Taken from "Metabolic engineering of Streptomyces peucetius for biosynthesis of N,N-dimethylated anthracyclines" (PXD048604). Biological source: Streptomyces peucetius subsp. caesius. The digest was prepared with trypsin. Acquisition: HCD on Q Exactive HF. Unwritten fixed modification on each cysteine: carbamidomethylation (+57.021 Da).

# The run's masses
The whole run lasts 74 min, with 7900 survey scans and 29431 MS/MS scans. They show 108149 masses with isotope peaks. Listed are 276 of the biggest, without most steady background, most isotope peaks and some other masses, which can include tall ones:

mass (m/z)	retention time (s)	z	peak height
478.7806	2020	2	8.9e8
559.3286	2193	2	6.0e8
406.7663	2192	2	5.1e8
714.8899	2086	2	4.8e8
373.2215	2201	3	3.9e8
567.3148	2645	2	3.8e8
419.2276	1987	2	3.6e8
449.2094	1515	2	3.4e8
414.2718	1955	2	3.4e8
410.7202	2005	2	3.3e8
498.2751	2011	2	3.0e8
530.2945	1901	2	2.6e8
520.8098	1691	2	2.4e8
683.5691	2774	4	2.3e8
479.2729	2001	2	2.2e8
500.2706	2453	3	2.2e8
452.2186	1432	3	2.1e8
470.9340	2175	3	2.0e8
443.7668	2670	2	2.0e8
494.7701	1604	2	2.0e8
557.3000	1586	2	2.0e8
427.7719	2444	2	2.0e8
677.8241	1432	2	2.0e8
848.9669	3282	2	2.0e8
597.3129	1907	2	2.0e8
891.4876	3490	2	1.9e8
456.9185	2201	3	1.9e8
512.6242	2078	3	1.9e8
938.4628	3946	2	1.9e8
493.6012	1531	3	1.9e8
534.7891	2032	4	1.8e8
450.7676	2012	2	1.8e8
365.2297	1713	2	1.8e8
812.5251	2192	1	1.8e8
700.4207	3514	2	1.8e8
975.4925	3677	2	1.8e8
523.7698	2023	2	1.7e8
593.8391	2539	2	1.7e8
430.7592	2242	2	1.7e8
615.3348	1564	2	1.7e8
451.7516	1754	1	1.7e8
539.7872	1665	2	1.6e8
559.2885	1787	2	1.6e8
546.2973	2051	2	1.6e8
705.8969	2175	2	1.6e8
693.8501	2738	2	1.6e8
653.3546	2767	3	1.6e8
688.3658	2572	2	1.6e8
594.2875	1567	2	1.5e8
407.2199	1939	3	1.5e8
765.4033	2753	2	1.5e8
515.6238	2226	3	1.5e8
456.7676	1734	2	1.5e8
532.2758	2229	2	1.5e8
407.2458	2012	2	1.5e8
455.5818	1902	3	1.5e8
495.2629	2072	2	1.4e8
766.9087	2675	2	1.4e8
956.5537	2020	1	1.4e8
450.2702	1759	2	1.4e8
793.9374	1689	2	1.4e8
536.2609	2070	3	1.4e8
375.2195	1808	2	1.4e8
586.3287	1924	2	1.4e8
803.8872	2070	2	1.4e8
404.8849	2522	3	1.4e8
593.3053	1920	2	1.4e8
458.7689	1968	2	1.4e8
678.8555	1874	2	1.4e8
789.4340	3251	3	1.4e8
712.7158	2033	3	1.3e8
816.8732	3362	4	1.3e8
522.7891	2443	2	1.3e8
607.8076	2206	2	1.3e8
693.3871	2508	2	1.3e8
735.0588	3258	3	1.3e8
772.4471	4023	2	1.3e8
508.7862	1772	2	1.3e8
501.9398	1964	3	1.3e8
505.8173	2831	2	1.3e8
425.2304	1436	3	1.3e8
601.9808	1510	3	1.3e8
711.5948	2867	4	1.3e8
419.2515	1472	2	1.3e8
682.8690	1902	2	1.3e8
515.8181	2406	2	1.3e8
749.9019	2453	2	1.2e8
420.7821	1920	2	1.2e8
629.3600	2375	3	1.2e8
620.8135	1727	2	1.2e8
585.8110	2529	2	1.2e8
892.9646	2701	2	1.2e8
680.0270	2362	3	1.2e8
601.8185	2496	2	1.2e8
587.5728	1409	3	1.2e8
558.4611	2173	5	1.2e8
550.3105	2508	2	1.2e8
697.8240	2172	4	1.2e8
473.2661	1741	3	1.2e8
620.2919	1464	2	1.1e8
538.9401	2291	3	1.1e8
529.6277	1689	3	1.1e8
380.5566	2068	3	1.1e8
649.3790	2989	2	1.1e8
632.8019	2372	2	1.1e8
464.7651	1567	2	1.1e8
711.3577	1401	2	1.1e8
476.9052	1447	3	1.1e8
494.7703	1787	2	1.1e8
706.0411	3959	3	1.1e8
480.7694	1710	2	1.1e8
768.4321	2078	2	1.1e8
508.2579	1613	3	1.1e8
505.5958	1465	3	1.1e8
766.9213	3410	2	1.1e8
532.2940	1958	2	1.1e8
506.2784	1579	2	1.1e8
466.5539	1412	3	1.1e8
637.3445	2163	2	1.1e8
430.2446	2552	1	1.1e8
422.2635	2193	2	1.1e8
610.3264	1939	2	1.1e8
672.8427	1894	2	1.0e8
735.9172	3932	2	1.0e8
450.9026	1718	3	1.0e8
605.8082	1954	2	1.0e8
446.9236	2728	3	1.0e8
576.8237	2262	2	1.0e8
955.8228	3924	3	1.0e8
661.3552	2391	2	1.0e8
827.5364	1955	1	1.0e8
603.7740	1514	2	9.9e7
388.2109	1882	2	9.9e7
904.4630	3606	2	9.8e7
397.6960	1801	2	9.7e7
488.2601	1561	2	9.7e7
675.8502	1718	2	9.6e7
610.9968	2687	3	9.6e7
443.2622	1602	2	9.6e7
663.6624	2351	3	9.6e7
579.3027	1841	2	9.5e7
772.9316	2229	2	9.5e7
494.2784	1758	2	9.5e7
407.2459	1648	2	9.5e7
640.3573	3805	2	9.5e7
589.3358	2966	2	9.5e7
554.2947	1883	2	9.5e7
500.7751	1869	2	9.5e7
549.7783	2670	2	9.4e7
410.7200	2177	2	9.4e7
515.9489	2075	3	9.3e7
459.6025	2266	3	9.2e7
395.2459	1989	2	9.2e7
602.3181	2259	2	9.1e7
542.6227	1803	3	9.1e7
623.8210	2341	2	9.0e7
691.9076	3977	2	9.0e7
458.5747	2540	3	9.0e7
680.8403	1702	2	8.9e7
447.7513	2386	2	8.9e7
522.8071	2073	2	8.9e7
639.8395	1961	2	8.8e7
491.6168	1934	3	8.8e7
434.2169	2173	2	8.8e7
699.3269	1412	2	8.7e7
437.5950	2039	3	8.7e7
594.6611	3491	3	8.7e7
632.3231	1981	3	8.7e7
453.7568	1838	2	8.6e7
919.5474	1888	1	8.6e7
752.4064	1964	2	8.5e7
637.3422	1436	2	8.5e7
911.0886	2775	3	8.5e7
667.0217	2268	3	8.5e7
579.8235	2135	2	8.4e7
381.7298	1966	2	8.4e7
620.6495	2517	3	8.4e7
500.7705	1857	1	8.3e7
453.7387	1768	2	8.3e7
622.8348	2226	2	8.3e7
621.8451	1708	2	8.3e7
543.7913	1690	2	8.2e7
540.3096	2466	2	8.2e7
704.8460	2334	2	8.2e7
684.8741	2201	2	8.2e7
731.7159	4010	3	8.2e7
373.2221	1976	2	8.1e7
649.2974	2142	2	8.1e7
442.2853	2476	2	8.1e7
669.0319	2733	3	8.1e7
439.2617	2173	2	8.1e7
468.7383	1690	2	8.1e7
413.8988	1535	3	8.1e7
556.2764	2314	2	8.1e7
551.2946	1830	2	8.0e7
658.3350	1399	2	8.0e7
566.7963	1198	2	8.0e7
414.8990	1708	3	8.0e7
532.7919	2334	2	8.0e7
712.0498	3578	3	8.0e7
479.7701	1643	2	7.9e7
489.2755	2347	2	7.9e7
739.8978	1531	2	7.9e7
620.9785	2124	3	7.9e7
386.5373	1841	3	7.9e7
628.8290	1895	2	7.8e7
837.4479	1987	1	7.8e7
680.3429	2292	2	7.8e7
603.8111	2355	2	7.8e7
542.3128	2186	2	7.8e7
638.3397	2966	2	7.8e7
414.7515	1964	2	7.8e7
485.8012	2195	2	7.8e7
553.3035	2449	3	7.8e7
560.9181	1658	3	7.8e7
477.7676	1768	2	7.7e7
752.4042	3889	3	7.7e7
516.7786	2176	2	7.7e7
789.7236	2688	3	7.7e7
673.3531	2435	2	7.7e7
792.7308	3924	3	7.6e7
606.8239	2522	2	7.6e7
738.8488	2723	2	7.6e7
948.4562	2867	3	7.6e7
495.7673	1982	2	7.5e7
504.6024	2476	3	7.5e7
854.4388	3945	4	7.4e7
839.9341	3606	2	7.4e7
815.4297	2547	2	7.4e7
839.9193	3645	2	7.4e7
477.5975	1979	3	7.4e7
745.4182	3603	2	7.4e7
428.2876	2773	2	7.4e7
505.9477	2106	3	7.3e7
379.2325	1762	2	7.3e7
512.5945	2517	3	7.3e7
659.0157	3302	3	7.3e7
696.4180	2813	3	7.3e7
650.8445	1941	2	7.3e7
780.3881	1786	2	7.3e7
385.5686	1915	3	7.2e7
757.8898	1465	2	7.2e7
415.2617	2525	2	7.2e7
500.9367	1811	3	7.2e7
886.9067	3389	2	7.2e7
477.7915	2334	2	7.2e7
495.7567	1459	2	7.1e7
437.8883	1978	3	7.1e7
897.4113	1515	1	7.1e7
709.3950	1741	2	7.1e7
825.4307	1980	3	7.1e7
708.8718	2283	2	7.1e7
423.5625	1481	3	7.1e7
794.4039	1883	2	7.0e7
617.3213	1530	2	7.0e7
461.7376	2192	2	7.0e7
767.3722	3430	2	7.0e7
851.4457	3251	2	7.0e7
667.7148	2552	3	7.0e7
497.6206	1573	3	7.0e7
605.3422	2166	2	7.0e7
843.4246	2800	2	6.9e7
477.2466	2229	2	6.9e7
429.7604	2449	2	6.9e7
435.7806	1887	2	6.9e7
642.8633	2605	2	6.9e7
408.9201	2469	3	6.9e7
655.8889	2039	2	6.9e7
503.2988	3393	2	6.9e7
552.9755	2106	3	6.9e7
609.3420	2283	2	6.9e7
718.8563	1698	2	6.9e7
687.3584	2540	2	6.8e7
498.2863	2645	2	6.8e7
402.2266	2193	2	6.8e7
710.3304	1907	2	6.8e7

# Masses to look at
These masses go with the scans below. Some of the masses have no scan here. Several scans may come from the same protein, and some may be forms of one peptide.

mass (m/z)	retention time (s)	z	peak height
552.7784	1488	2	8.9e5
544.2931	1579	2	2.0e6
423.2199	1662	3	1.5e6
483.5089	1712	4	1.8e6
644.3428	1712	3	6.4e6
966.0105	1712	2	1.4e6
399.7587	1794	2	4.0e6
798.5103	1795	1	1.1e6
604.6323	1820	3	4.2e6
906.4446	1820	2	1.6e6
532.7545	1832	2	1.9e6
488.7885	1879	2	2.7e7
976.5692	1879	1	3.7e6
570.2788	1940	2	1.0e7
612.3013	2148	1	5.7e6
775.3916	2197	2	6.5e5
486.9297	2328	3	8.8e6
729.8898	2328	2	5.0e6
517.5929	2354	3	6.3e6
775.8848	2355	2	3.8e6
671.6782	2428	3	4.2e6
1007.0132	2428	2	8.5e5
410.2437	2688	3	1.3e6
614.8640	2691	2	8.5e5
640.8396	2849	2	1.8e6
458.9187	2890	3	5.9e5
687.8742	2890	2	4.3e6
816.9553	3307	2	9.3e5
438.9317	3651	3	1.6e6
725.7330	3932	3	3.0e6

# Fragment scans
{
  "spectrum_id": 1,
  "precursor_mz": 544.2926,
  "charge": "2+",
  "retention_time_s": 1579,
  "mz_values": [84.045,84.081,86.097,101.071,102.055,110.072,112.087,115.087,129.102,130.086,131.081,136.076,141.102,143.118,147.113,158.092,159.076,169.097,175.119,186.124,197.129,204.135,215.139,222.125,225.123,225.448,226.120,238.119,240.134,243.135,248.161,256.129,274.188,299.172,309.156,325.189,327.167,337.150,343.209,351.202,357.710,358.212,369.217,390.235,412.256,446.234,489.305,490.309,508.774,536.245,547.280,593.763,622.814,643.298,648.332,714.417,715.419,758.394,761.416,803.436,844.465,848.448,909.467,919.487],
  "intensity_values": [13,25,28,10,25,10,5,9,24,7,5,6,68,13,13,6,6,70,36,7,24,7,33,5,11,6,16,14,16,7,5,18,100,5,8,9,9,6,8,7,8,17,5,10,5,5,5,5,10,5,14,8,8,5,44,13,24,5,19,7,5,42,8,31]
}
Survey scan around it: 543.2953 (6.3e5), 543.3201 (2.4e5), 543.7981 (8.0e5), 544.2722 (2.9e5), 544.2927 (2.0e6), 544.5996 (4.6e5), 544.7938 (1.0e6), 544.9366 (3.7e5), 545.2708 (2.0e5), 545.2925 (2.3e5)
Ranking:
  APASLTTGDVR	0.99
Peak assignments: y1 (175.119); y2 (274.188); y4 (446.234); y5 (547.280); y6 (648.332); y7 (761.416); y8 (848.448); y9 (919.487); y10(2+) (508.774); b2 (169.097); b3 (240.134); b4 (327.167); y1-NH3 (158.092); b3-H2O (222.125); b4-H2O (309.156); a2 (141.102); a4 (299.172); internal AS-CO (131.081); internal AS (159.076); internal LT-H2O (197.129); internal LT (215.139); internal PAS-H2O (238.119); internal PAS (256.129); internal PASL (369.217); immonium L/I (86.097); immonium R-NH3 (112.087)

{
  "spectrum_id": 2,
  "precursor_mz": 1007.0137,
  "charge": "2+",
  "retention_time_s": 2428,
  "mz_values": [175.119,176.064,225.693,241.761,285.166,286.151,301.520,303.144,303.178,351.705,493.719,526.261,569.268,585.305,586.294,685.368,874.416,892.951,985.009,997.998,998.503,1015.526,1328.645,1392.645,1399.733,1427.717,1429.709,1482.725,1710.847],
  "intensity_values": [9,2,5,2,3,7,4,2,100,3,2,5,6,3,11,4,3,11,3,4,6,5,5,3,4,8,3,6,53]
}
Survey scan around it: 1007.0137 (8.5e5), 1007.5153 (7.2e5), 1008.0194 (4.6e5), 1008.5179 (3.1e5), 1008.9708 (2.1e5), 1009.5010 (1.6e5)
Ranking:
  LDRAENWITTQVPADQR	0.90
Peak assignments: y1 (175.119); y2 (303.178); y5 (586.294); y6 (685.368); y9 (1015.526); y15(2+) (892.951); b5 (585.305); b8 (998.503); b11 (1328.645); b12 (1427.717); b15 (1710.847); y2-H2O (285.166); y2-NH3 (286.151); y5-NH3 (569.268); a12 (1399.733); prec-H2O(2+) (997.998)

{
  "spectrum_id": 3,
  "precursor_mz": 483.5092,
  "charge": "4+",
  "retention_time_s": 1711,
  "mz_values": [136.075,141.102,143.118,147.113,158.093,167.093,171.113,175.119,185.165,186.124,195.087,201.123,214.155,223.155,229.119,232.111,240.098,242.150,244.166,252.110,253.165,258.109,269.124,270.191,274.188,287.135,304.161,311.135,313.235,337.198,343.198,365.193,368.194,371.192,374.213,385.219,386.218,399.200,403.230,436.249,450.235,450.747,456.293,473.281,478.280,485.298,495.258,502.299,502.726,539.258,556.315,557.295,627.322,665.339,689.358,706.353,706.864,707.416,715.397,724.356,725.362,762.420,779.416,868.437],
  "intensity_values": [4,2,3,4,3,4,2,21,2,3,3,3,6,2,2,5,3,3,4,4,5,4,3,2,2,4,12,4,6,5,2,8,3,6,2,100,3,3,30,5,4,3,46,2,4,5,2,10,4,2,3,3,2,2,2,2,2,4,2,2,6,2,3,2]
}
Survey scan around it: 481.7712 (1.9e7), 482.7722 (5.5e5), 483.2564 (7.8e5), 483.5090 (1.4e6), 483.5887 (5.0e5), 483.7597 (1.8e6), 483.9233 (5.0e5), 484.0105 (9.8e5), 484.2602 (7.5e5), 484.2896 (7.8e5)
Ranking:
  LGGHIVQGHVDGTGTVVER	0.99
Peak assignments: y1 (175.119); y2 (304.161); y3 (403.230); y4 (502.299); b2 (171.113); b4 (365.193); b5 (478.280); b8 (762.420); b11(2+) (557.295); y1-NH3 (158.093); y2-NH3 (287.135); y3-H2O (385.219); b13-H2O(2+) (627.322); b15-H2O(2+) (706.353); a2 (143.118); a4 (337.198); internal GH-CO (167.093); internal GH (195.087); internal TV (201.123); internal VE (229.119); internal GGH (252.110)

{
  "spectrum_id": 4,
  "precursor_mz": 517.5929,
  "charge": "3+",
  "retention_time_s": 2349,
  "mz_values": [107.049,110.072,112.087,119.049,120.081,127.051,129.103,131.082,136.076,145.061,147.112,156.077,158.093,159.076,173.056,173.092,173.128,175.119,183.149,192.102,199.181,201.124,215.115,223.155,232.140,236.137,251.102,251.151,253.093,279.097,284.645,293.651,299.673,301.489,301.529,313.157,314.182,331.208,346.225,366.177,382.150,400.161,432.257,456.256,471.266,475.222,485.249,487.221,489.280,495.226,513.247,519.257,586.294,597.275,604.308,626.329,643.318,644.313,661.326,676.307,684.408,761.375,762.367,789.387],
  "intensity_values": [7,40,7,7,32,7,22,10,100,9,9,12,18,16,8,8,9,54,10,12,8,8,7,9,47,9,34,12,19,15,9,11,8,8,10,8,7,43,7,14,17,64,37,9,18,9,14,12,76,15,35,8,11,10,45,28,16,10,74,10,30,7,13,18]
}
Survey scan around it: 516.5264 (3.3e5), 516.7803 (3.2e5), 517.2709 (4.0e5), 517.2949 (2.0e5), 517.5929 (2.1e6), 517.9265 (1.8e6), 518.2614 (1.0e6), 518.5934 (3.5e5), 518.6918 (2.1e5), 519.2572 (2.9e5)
Ranking:
  FDHILYTGN[Deamidated]GTVGR	0.99
Peak assignments: y1 (175.119); y2 (232.140); y3 (331.208); y4 (432.257); y5 (489.280); y6 (604.308); y7 (661.326); y8 (762.367); b3 (400.161); b4 (513.247); b5 (626.329); b6 (789.387); y1-NH3 (158.093); y2-NH3 (215.115); y3-NH3 (314.182); y5-H2O (471.266); y5-H2O(2+) (236.137); y6-H2O (586.294); y6-H2O(2+) (293.651); y7-H2O (643.318); b3-H2O (382.150); a4 (485.249); internal TG-CO (131.082); internal GN[Deamidated]-CO (145.061); internal TG (159.076); internal GN[Deamidated] (173.056); internal TV-CO (173.128); internal TV (201.124); internal HI-CO (223.155); internal HI (251.151); internal DH (253.093); internal DHI (366.177); immonium H (110.072); immonium R-NH3 (112.087); immonium F (120.081); immonium Y (136.076)

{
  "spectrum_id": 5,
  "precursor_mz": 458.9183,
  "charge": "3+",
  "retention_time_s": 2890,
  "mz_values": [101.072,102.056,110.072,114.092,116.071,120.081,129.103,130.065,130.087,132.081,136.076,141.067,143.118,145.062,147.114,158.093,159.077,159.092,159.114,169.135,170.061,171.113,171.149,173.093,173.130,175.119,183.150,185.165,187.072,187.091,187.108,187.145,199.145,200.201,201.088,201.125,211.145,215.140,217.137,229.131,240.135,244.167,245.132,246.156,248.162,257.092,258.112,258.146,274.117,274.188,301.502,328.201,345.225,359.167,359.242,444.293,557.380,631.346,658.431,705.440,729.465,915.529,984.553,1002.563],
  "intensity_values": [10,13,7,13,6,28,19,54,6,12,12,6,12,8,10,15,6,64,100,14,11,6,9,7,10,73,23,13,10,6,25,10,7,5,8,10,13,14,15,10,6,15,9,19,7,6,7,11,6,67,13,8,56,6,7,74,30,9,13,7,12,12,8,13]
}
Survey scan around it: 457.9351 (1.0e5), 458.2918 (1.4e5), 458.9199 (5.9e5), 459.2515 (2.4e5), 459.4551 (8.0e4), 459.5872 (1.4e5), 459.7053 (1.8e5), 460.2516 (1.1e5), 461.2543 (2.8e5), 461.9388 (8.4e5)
Ranking:
  SVWSGEATLVVAR	0.99
Peak assignments: y1 (175.119); y2 (246.156); y3 (345.225); y4 (444.293); y5 (557.380); y6 (658.431); y7 (729.465); y9 (915.529); y10 (1002.563); b2 (187.108); y1-NH3 (158.093); y2-NH3 (229.131); y3-NH3 (328.201); y10-H2O (984.553); a2 (159.114); internal VA-CO (143.118); internal SG (145.062); internal GE-CO (159.077); internal VA (171.113); internal VV-CO (171.149); internal AT (173.093); internal GE (187.072); internal TL-CO (187.145); internal VV (199.145); internal EA (201.088); internal TL (215.140); internal WS (274.117); immonium E (102.056); immonium W (159.092)

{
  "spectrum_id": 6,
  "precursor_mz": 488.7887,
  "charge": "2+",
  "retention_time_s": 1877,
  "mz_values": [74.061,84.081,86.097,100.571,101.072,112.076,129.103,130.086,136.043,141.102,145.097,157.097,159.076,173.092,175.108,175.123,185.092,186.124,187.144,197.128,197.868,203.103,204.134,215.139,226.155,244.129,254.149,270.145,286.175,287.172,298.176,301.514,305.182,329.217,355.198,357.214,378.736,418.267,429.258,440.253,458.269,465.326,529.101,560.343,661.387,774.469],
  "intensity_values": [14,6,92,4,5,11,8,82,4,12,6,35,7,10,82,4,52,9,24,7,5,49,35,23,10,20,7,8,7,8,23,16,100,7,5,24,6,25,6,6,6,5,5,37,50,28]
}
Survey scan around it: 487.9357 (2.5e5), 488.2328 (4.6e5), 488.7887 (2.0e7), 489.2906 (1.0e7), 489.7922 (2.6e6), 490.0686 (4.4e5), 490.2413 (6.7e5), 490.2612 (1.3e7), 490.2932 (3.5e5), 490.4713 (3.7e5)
Ranking:
  TTIAAATISK	0.90
Peak assignments: y7 (661.387); y8 (774.469); b2 (203.103); b5 (458.269); y1-H2O (129.103); y1-NH3 (130.086); y3-H2O (329.217); y8-H2O(2+) (378.736); y9-H2O(2+) (429.258); b2-H2O (185.092); b3-H2O (298.176); b5-H2O (440.253); a1 (74.061); a2 (175.108); internal AT-CO (145.097); internal AT (173.092); internal TI-CO (187.144); internal TI-H2O (197.128); internal TI (215.139); internal AAT (244.129); internal TIA (286.175); internal TIAA (357.214); immonium K-NH3 (84.081); immonium L/I (86.097)

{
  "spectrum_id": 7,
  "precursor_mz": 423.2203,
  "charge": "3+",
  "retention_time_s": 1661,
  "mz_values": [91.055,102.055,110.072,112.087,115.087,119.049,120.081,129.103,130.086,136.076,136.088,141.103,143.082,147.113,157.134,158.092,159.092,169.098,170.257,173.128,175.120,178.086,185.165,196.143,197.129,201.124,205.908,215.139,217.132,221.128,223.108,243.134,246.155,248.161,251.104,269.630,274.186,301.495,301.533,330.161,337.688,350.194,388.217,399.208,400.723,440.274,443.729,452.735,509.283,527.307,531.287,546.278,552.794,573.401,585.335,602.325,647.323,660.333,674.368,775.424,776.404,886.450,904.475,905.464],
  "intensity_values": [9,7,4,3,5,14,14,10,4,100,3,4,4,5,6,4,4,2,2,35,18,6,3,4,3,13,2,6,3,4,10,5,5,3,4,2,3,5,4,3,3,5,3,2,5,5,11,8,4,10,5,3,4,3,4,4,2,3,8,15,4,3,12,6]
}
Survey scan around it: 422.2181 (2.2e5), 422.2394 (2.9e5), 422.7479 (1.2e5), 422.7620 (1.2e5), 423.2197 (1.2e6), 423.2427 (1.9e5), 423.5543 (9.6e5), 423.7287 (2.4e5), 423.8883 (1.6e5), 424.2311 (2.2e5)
Ranking:
  YSLETFSHRK	0.50
  YSIETFSHRK	0.50
Peak assignments under the best match: y1 (147.113); y3 (440.274); y4 (527.307); y5 (674.368); y5(2+) (337.688); y6 (775.424); y6(2+) (388.217); y7 (904.475); y7(2+) (452.735); y8(2+) (509.283); y9(2+) (552.794); b2 (251.104); y1-H2O (129.103); y1-NH3 (130.086); y7-H2O (886.450); y7-H2O(2+) (443.729); a2 (223.108); internal SL-CO (173.128); internal SL (201.124); internal LE-CO (215.139); internal LE (243.134); immonium E (102.055); immonium H (110.072); immonium R-NH3 (112.087); immonium F (120.081); immonium Y (136.076)

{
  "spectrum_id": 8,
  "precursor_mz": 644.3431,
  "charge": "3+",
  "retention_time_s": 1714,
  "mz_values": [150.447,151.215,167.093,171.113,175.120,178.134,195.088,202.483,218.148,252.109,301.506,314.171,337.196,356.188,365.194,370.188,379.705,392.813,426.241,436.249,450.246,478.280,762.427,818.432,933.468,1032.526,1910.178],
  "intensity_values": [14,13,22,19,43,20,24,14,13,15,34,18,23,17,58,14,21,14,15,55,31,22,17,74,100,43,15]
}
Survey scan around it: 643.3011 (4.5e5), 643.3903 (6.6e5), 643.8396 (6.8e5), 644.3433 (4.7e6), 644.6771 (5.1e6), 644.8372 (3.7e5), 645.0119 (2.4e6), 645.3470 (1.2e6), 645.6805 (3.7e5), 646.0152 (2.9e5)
The same neutral mass as scan 3, at another charge and at about the same time. Recurring here: scan 3's b2, b4, b5, b8 and y1.
Ranking:
  LGGHIVQGHVDGTGTVVER	0.90
Peak assignments: y1 (175.120); y8 (818.432); y9 (933.468); y10 (1032.526); b2 (171.113); b4 (365.194); b5 (478.280); b8 (762.427); b9(2+) (450.246); a4 (337.196); internal GH-CO (167.093); internal GH (195.088); internal GGH (252.109)

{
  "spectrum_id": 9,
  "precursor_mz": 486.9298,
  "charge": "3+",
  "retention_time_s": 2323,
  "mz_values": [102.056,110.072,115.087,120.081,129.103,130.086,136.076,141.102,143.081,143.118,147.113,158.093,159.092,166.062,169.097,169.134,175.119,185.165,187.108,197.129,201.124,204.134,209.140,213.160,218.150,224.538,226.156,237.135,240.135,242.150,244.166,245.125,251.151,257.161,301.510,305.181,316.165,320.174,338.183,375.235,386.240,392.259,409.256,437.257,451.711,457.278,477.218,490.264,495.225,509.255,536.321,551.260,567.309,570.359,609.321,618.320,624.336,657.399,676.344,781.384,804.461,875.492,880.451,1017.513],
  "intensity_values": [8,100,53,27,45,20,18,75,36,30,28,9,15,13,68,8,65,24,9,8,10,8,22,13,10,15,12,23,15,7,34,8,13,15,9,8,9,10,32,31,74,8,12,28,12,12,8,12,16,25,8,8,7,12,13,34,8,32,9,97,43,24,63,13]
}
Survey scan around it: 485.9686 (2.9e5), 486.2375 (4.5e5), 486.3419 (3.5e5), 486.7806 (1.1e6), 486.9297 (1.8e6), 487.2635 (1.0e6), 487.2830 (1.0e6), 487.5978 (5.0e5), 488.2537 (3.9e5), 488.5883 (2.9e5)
Ranking:
  AAVSLHVYGADISR	0.99
Peak assignments: y1 (175.119); y3 (375.235); y4 (490.264); y6 (618.320); y7 (781.384); y8 (880.451); y9 (1017.513); y9(2+) (509.255); y11(2+) (609.321); b2 (143.081); b3 (242.150); y1-NH3 (158.093); y2-NH3 (245.125); a2 (115.087); internal SLH-H2O (320.174); internal SLH (338.183); immonium H (110.072); immonium Y (136.076)

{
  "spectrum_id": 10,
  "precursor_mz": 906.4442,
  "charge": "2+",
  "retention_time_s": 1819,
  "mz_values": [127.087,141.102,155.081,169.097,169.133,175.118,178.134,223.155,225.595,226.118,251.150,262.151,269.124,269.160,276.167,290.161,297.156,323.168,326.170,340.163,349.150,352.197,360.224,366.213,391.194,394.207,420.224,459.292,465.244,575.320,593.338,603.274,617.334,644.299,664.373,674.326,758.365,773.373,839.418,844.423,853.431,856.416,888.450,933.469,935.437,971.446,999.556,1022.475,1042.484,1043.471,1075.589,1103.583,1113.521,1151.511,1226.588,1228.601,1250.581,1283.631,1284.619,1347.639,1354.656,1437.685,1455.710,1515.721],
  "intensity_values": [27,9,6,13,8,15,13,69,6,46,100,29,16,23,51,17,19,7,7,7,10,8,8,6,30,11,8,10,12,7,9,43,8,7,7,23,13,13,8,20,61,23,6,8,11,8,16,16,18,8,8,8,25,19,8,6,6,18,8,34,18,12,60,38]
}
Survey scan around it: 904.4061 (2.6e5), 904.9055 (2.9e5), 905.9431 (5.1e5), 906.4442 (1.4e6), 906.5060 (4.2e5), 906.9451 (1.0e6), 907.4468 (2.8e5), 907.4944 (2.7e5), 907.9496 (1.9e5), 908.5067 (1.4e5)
Ranking:
  APGAPAPVESGSSEAIDTR	0.99
Peak assignments: y1 (175.118); y2 (276.167); y3 (391.194); y5 (575.320); y9 (935.437); y10 (1022.475); y11 (1151.511); y12 (1250.581); y13 (1347.639); y13(2+) (674.326); y15 (1515.721); y15(2+) (758.365); b2 (169.097); b3 (226.118); b4 (297.156); b5 (394.207); b6 (465.244); y7-H2O (773.373); a2 (141.102); a4 (269.160); a5 (366.213); internal PVE (326.170)

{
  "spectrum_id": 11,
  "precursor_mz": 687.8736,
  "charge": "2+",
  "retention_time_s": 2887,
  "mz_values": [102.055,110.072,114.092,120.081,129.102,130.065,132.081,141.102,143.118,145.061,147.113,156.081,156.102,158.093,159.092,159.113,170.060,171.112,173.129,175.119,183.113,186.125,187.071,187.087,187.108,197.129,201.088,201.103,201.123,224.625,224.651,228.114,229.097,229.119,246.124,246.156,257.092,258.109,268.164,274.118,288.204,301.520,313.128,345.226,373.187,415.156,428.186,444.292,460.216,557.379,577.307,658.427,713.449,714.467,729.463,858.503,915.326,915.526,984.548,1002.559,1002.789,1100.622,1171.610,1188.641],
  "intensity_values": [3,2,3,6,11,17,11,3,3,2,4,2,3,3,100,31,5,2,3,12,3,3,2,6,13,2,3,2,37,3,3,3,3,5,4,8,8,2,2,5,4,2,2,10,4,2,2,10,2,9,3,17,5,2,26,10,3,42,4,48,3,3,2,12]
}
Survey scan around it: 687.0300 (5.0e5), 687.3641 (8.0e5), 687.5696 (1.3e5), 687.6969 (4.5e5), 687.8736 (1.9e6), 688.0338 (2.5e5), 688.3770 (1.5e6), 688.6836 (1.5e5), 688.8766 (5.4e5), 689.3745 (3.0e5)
Same neutral mass as scan 5, at another charge and at about the same time. The peaks in common include that scan's y2, y3, y4, y5, y6, y7, y9 and y10.
Ranking:
  SVWSGEATLVVAR	0.99
Peak assignments: y1 (175.119); y2 (246.156); y3 (345.226); y4 (444.292); y5 (557.379); y6 (658.427); y7 (729.463); y8 (858.503); y9 (915.526); y10 (1002.559); y11 (1188.641); b2 (187.108); b3 (373.187); b4 (460.216); y1-NH3 (158.093); y10-H2O (984.548); y11-NH3 (1171.610); a2 (159.113); internal VA-CO (143.118); internal SG (145.061); internal VA (171.112); internal GE (187.071); internal EA (201.088); internal WS-CO (246.124); internal GEA (258.109); internal WS (274.118); immonium E (102.055); immonium W (159.092)

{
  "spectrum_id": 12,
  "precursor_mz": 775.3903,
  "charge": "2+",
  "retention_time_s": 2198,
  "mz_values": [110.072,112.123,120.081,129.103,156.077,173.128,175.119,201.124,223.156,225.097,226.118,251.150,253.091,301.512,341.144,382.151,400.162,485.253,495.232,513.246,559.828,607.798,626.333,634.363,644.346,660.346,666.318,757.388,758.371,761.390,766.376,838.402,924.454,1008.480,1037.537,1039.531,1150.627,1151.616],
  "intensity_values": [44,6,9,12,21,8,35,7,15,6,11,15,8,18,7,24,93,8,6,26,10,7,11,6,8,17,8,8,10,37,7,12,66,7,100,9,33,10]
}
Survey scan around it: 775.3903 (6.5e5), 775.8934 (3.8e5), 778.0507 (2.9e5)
Against scan 4, the neutral mass is about 0.99 Da lighter. The peaks in common include that scan's b3, b4, b5 and y1. Moved by the same mass: that scan's y7 to 660.346, y8 to 761.390.
Ranking:
  FDHILYTGNGTVGR	0.99
Peak assignments: y1 (175.119); y7 (660.346); y8 (761.390); y9 (924.454); y10 (1037.537); y11 (1150.627); y12(2+) (644.346); b3 (400.162); b4 (513.246); b5 (626.333); b3-H2O (382.151); b4-H2O (495.232); a4 (485.253); internal TV-CO (173.128); internal TV (201.124); internal HI-CO (223.156); internal DH-CO (225.097); internal HI (251.150); internal DH (253.091); immonium H (110.072); immonium F (120.081)

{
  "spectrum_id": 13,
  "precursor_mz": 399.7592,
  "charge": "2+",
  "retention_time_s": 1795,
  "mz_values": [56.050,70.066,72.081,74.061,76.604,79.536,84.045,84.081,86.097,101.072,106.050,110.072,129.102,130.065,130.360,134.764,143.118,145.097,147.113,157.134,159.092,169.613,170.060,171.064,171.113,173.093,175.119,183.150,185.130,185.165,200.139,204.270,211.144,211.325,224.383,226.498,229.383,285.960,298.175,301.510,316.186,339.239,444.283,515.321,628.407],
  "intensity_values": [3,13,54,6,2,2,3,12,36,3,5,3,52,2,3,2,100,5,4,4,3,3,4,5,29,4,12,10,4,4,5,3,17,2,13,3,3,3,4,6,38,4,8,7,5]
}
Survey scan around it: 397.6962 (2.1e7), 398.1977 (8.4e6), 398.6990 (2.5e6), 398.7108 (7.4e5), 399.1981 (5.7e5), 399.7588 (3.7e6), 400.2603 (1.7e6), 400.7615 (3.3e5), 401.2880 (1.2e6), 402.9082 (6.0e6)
Ranking:
  AVLAKPLS	0.98
Peak assignments: y1 (106.050); y3 (316.186); y4 (444.283); y5 (515.321); y6 (628.407); b2 (171.113); y3-H2O (298.175); a2 (143.118); internal LA-CO (157.134); internal PL-CO (183.150); internal LA (185.130); internal AK (200.139); internal PL (211.144); internal KPL (339.239); immonium P (70.066); immonium V (72.081); immonium K-NH3 (84.081); immonium L/I (86.097)

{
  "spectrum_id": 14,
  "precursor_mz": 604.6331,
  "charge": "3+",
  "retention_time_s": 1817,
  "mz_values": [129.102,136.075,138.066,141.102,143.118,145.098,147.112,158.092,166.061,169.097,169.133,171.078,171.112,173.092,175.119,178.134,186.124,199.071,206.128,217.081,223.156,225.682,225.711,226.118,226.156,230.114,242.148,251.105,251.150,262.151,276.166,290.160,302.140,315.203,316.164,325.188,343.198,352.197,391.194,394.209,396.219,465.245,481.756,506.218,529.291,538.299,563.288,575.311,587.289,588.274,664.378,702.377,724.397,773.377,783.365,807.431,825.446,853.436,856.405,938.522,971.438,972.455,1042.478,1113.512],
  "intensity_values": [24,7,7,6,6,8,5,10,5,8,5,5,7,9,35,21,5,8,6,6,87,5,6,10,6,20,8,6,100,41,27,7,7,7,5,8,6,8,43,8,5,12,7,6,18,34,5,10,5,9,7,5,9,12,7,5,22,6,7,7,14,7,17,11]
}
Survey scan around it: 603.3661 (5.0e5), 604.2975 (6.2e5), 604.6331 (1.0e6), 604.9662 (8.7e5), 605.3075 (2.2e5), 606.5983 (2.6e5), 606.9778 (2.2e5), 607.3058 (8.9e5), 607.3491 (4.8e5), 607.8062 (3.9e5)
The same neutral mass as scan 10, in a different charge state and at about the same time. The peaks in common include that scan's b2, b3, b5, b6, y1, y2, y3 and y5.
Ranking:
  APGAPAPVESGSSEAIDTR	0.90
Peak assignments: y1 (175.119); y2 (276.166); y3 (391.194); y5 (575.311); b2 (169.097); b3 (226.118); b5 (394.209); b6 (465.245); y1-NH3 (158.092); y7-H2O (773.377); a2 (141.102)

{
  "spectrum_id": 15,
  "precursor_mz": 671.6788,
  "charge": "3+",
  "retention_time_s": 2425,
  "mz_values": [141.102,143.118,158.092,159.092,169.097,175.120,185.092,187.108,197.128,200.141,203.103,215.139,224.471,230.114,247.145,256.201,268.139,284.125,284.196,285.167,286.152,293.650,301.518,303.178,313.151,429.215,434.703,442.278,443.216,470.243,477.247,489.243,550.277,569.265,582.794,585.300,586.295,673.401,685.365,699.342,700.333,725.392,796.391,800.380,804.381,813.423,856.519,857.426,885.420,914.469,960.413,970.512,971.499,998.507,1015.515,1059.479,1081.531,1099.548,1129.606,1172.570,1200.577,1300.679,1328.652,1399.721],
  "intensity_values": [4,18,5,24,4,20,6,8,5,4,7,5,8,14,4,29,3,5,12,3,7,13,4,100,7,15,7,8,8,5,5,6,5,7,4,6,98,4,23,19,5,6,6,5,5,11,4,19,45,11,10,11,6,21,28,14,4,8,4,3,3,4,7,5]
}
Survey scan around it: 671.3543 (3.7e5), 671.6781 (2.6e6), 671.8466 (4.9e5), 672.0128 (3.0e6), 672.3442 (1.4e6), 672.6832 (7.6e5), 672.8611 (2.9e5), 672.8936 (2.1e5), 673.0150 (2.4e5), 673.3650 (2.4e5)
Same neutral mass as scan 2, in a different charge state and at about the same time. Shared peaks include scan 2's b5, b8, b11, y1, y2, y5, y6 and y9.
Ranking:
  LDRAENWITTQVPADQR	0.99
Peak assignments: y1 (175.120); y2 (303.178); y4 (489.243); y5 (586.295); y5(2+) (293.650); y6 (685.365); y7 (813.423); y8 (914.469); y9 (1015.515); b5 (585.300); b6 (699.342); b7 (885.420); b7(2+) (443.216); b8 (998.507); b9 (1099.548); b9(2+) (550.277); b11 (1328.652); y1-NH3 (158.092); y2-H2O (285.167); y2-NH3 (286.152); y5-NH3 (569.265); y7-NH3 (796.391); b7-NH3(2+) (434.703); b9-H2O (1081.531); a7 (857.426); a8 (970.512); internal PA-CO (141.102); internal PA (169.097); internal TT-H2O (185.092); internal VP (197.128); internal TT (203.103); internal IT (215.139); internal TQ (230.114); internal PAD (284.125); immonium W (159.092)

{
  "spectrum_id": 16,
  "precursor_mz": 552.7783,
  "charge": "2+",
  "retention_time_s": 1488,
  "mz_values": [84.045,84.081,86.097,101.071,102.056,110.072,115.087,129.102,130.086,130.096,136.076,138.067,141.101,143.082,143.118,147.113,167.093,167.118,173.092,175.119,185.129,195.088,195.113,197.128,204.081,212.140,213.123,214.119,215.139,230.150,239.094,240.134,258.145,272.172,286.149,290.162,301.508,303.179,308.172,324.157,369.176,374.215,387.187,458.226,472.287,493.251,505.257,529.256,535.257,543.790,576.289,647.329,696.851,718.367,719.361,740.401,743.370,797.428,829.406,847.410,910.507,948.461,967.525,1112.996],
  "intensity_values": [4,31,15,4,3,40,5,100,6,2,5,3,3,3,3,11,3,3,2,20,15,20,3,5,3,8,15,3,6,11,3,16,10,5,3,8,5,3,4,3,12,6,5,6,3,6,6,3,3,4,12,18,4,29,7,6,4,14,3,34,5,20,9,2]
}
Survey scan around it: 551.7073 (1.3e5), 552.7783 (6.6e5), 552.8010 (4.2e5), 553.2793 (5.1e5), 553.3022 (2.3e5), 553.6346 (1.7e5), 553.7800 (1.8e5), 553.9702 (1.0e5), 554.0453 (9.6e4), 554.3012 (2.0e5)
Ranking:
  KEMADVQQR	0.35
  another sequence or form	0.65
Peak assignments: y1 (175.119); y2 (303.179); y7 (847.410); b2 (258.145); y2-NH3 (286.149); y7-H2O (829.406); b2-H2O (240.134); a2 (230.150); immonium E-H2O (84.045); immonium K-NH3 (84.081); immonium Q (101.071); immonium E (102.056)

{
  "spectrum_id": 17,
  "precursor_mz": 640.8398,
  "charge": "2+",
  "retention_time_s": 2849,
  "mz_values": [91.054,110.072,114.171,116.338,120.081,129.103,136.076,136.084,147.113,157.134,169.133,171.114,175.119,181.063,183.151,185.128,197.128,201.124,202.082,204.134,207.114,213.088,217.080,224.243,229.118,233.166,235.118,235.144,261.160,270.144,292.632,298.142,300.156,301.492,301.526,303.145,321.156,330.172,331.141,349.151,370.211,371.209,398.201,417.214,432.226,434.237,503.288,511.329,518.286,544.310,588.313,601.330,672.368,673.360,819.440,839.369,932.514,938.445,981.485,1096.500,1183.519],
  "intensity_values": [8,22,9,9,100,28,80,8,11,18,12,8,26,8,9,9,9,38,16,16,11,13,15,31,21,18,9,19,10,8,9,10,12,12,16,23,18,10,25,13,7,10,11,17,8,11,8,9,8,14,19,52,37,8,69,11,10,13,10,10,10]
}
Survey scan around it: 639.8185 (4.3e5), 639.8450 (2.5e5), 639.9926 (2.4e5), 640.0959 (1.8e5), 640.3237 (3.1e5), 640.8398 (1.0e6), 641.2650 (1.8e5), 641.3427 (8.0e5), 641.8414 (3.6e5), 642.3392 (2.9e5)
Ranking: no reliable match

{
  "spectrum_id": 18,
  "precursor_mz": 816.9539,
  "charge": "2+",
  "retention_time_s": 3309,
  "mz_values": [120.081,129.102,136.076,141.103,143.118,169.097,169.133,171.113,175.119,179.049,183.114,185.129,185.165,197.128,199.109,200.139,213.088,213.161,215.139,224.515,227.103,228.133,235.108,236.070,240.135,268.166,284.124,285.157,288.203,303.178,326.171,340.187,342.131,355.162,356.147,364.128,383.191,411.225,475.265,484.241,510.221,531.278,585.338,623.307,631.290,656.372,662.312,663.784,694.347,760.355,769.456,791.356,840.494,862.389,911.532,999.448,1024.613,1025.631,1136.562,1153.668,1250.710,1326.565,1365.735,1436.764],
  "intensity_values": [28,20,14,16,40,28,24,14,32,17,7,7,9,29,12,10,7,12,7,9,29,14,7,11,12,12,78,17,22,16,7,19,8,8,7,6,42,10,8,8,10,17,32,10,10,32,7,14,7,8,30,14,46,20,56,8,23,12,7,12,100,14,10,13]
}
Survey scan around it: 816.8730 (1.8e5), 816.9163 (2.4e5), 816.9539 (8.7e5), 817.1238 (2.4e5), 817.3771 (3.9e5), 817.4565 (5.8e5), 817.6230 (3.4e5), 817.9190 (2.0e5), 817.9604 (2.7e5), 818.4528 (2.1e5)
Ranking:
  VPADPELAALAPAELR	0.99
Peak assignments: y1 (175.119); y2 (288.203); y5 (585.338); y6 (656.372); y7 (769.456); y8 (840.494); y9 (911.532); y10 (1024.613); y11 (1153.668); y12 (1250.710); y13 (1365.735); y14 (1436.764); b2 (197.128); b3 (268.166); b4 (383.191); a2 (169.133); internal PA-CO (141.103); internal PA (169.097); internal LA (185.129); internal PE-CO (199.109); internal DP (213.088); internal PE (227.103); internal APA (240.135); internal PAD (284.124); internal PEL (340.187); internal DPE (342.131); internal PELA (411.225); internal PADPE (510.221); internal PADPEL (623.307)

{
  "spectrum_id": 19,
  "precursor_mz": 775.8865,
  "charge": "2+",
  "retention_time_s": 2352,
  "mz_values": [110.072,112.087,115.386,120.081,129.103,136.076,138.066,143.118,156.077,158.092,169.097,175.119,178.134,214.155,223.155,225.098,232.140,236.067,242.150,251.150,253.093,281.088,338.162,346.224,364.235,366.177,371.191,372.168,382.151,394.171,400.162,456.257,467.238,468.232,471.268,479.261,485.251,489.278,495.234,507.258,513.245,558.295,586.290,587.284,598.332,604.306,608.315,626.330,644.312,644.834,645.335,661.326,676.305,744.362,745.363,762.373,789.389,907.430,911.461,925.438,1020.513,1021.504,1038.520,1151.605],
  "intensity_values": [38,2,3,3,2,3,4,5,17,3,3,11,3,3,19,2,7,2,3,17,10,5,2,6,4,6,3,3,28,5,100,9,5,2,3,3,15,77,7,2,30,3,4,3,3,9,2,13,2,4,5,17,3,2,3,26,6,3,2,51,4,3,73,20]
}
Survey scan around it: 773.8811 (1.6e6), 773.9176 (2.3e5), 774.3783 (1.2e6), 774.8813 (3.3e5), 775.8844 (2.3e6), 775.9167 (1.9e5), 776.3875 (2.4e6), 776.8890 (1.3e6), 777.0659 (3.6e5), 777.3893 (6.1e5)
Same neutral mass as scan 4, in a different charge state and at about the same time. The peaks in common include scan 4's b5, b6, y1, y2, y5, y6, y7 and y8.
Ranking:
  FDHILYTGN[Deamidated]GTVGR	0.99
Peak assignments: y1 (175.119); y2 (232.140); y5 (489.278); y6 (604.306); y7 (661.326); y8 (762.373); y9 (925.438); y10 (1038.520); y11 (1151.605); y12(2+) (644.834); b3 (400.162); b4 (513.245); b5 (626.330); b6 (789.389); y1-NH3 (158.092); y5-H2O (471.268); y6-H2O (586.290); y8-H2O (744.362); y9-H2O (907.430); y10-H2O (1020.513); y10-NH3 (1021.504); b3-H2O (382.151); b4-H2O (495.234); b5-H2O (608.315); a3 (372.168); a4 (485.251); a5 (598.332); internal HI-CO (223.155); internal DH-CO (225.098); internal HI (251.150); internal DH (253.093); internal HIL (364.235); internal DHI (366.177); internal DHIL (479.261); immonium H (110.072); immonium R-NH3 (112.087); immonium F (120.081); immonium Y (136.076); y12(2+) iso1 (645.335)

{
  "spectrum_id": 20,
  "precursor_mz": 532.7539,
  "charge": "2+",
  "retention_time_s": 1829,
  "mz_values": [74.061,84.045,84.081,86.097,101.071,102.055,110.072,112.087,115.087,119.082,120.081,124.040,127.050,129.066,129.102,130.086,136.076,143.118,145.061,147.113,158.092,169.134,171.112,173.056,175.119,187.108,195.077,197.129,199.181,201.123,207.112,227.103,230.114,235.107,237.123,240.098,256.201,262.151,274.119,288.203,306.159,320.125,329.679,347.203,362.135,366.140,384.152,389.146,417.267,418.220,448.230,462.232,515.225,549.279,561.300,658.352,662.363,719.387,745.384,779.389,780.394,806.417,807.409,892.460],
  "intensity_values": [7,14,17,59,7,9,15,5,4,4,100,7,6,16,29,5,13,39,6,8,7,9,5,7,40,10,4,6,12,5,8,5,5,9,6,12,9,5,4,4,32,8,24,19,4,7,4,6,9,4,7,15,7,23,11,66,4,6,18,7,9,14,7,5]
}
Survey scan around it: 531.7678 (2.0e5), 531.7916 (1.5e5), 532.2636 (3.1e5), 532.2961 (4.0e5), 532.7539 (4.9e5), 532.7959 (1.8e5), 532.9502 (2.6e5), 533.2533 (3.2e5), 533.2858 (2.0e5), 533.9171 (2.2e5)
Ranking:
  GDFSPVDATR	0.99
Peak assignments: y1 (175.119); y3 (347.203); y4 (462.232); y5 (561.300); y6 (658.352); y6(2+) (329.679); y7 (745.384); y8 (892.460); b2 (173.056); b3 (320.125); y1-NH3 (158.092); b4-H2O (389.146); a2 (145.061); immonium T (74.061); immonium R-NH3 (112.087); immonium F (120.081)

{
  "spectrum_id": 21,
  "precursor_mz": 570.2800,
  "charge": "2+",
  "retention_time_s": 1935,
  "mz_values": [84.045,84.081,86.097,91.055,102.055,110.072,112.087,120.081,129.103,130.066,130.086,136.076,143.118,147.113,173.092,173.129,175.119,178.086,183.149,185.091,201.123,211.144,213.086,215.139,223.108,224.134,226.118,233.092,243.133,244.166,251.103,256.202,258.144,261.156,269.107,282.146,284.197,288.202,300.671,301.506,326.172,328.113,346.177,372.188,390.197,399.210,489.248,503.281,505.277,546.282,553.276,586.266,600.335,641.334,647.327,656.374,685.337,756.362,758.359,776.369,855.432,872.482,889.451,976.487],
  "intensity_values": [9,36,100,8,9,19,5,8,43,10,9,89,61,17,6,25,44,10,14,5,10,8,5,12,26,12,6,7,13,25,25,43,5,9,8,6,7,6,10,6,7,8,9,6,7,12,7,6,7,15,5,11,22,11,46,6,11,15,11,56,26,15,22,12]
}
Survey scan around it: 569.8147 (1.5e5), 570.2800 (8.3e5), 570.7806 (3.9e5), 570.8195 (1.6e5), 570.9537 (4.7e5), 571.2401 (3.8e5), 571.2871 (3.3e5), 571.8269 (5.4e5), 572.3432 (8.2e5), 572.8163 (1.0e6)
Ranking:
  YSLETFSHR	0.50
  YSIETFSHR	0.50
Peak assignments under the best match: y1 (175.119); y3 (399.210); y4 (546.282); y5 (647.327); y6 (776.369); y7 (889.451); y8 (976.487); b2 (251.103); y6-H2O (758.359); b2-H2O (233.092); b3-H2O (346.177); a2 (223.108); internal SL-CO (173.129); internal SL (201.123); internal LE-CO (215.139); internal LE (243.133); immonium E-H2O (84.045); immonium L/I (86.097); immonium E (102.055); immonium H (110.072); immonium R-NH3 (112.087); immonium F (120.081); immonium Y (136.076)

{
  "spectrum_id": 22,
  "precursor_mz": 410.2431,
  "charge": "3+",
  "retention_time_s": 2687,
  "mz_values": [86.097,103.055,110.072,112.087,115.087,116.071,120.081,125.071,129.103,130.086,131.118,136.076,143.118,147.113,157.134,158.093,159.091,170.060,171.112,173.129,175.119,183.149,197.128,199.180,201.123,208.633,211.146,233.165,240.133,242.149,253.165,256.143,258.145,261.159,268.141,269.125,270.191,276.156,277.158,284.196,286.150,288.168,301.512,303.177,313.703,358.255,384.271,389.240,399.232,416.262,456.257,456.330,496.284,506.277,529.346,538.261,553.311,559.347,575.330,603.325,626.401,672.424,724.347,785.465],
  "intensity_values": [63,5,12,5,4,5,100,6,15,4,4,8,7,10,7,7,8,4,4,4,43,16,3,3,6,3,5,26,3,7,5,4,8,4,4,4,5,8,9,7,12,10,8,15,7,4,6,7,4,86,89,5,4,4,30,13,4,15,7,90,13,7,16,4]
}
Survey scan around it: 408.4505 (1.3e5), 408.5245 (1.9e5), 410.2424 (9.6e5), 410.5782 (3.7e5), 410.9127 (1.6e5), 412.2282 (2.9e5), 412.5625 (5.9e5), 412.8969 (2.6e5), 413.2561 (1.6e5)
Ranking:
  IRADFPILQR	0.99
Peak assignments: y1 (175.119); y2 (303.177); y3 (416.262); y3(2+) (208.633); y4 (529.346); y5 (626.401); y5(2+) (313.703); b2 (270.191); b4 (456.257); b5 (603.325); y1-NH3 (158.093); y2-NH3 (286.150); y3-NH3 (399.232); b2-NH3 (253.165); a5 (575.330); internal PI-CO (183.149); internal PI (211.146); internal LQ (242.149); immonium L/I (86.097); immonium R-NH3 (112.087); immonium F (120.081)

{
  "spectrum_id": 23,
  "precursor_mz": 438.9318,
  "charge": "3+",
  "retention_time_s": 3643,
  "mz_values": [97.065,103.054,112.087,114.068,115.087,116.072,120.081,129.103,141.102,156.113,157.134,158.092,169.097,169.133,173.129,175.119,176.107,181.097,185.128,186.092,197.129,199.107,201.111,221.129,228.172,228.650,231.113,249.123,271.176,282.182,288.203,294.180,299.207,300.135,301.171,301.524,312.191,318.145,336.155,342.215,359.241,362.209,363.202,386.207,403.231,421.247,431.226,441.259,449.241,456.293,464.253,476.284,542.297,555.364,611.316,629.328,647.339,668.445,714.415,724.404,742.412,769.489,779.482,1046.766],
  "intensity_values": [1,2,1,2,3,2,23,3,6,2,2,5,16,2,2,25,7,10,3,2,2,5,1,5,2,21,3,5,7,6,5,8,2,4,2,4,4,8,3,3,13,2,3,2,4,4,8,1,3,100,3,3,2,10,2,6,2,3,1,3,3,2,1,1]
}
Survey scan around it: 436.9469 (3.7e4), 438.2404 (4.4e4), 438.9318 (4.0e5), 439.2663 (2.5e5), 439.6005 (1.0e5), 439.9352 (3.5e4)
Ranking:
  FTSLPTLVPALR	0.99
Peak assignments: y1 (175.119); y2 (288.203); y3 (359.241); y4 (456.293); y4(2+) (228.650); y5 (555.364); y6 (668.445); y7 (769.489); b2 (249.123); b3 (336.155); b4 (449.241); b6 (647.339); y1-NH3 (158.092); y2-NH3 (271.176); y3-NH3 (342.215); b2-H2O (231.113); b3-H2O (318.145); b4-H2O (431.226); b6-H2O (629.328); b7-H2O (742.412); a2 (221.129); a4 (421.247); internal PA-CO (141.102); internal AL-CO (157.134); internal PA (169.097); internal VP-CO (169.133); internal PT-H2O (181.097); internal AL (185.128); internal VP (197.129); internal PT (199.107); internal PAL (282.182); internal LPT-H2O (294.180); internal LPT (312.191); immonium R-NH3 (112.087); immonium F (120.081)

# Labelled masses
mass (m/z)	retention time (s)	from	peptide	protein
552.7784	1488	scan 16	KEMADVQQR (only a guess)	-
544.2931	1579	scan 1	APASLTTGDVR	-
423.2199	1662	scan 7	YSLETFSHRK (I or L uncertain)	Aldehyde dehydrogenase (A0ABY6IJB9)
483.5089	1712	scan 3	LGGHIVQGHVDGTGTVVER	-
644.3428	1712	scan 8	LGGHIVQGHVDGTGTVVER	-
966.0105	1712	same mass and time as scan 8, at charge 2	LGGHIVQGHVDGTGTVVER	-
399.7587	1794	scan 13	AVLAKPLS	Aldehyde dehydrogenase (A0ABY6IJB9)
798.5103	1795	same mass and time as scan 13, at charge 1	AVLAKPLS	Aldehyde dehydrogenase (A0ABY6IJB9)
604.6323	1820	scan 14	APGAPAPVESGSSEAIDTR	-
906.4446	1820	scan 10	APGAPAPVESGSSEAIDTR	-
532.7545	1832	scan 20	GDFSPVDATR	-
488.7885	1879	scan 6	TTIAAATISK	-
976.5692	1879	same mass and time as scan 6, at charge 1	TTIAAATISK	-
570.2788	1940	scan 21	YSLETFSHR (I or L uncertain)	Aldehyde dehydrogenase (A0ABY6IJB9)
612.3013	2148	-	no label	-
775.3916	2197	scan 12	FDHILYTGNGTVGR	Aldehyde dehydrogenase (A0ABY6IJB9)
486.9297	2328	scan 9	AAVSLHVYGADISR	-
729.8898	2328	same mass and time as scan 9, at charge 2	AAVSLHVYGADISR	-
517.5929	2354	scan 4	FDHILYTGN[Deamidated]GTVGR	Aldehyde dehydrogenase (A0ABY6IJB9)
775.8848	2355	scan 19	FDHILYTGN[Deamidated]GTVGR	Aldehyde dehydrogenase (A0ABY6IJB9)
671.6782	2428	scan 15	LDRAENWITTQVPADQR	-
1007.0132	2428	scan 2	LDRAENWITTQVPADQR	-
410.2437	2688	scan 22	IRADFPILQR	-
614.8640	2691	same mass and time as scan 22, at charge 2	IRADFPILQR	-
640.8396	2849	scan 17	no label	-
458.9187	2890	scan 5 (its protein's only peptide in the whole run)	SVWSGEATLVVAR	atpC (rests on one peptide)
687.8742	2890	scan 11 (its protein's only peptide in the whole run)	SVWSGEATLVVAR	atpC (rests on one peptide)
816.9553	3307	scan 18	VPADPELAALAPAELR	-
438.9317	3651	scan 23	FTSLPTLVPALR	-
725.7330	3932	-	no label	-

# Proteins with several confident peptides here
- Scans 4, 7, 12, 13, 19 and 21: 4 peptides of Aldehyde dehydrogenase (OGH68_33945, A0ABY6IJB9). These scans cover residues 186-199 and 422-439 of its 439 residues.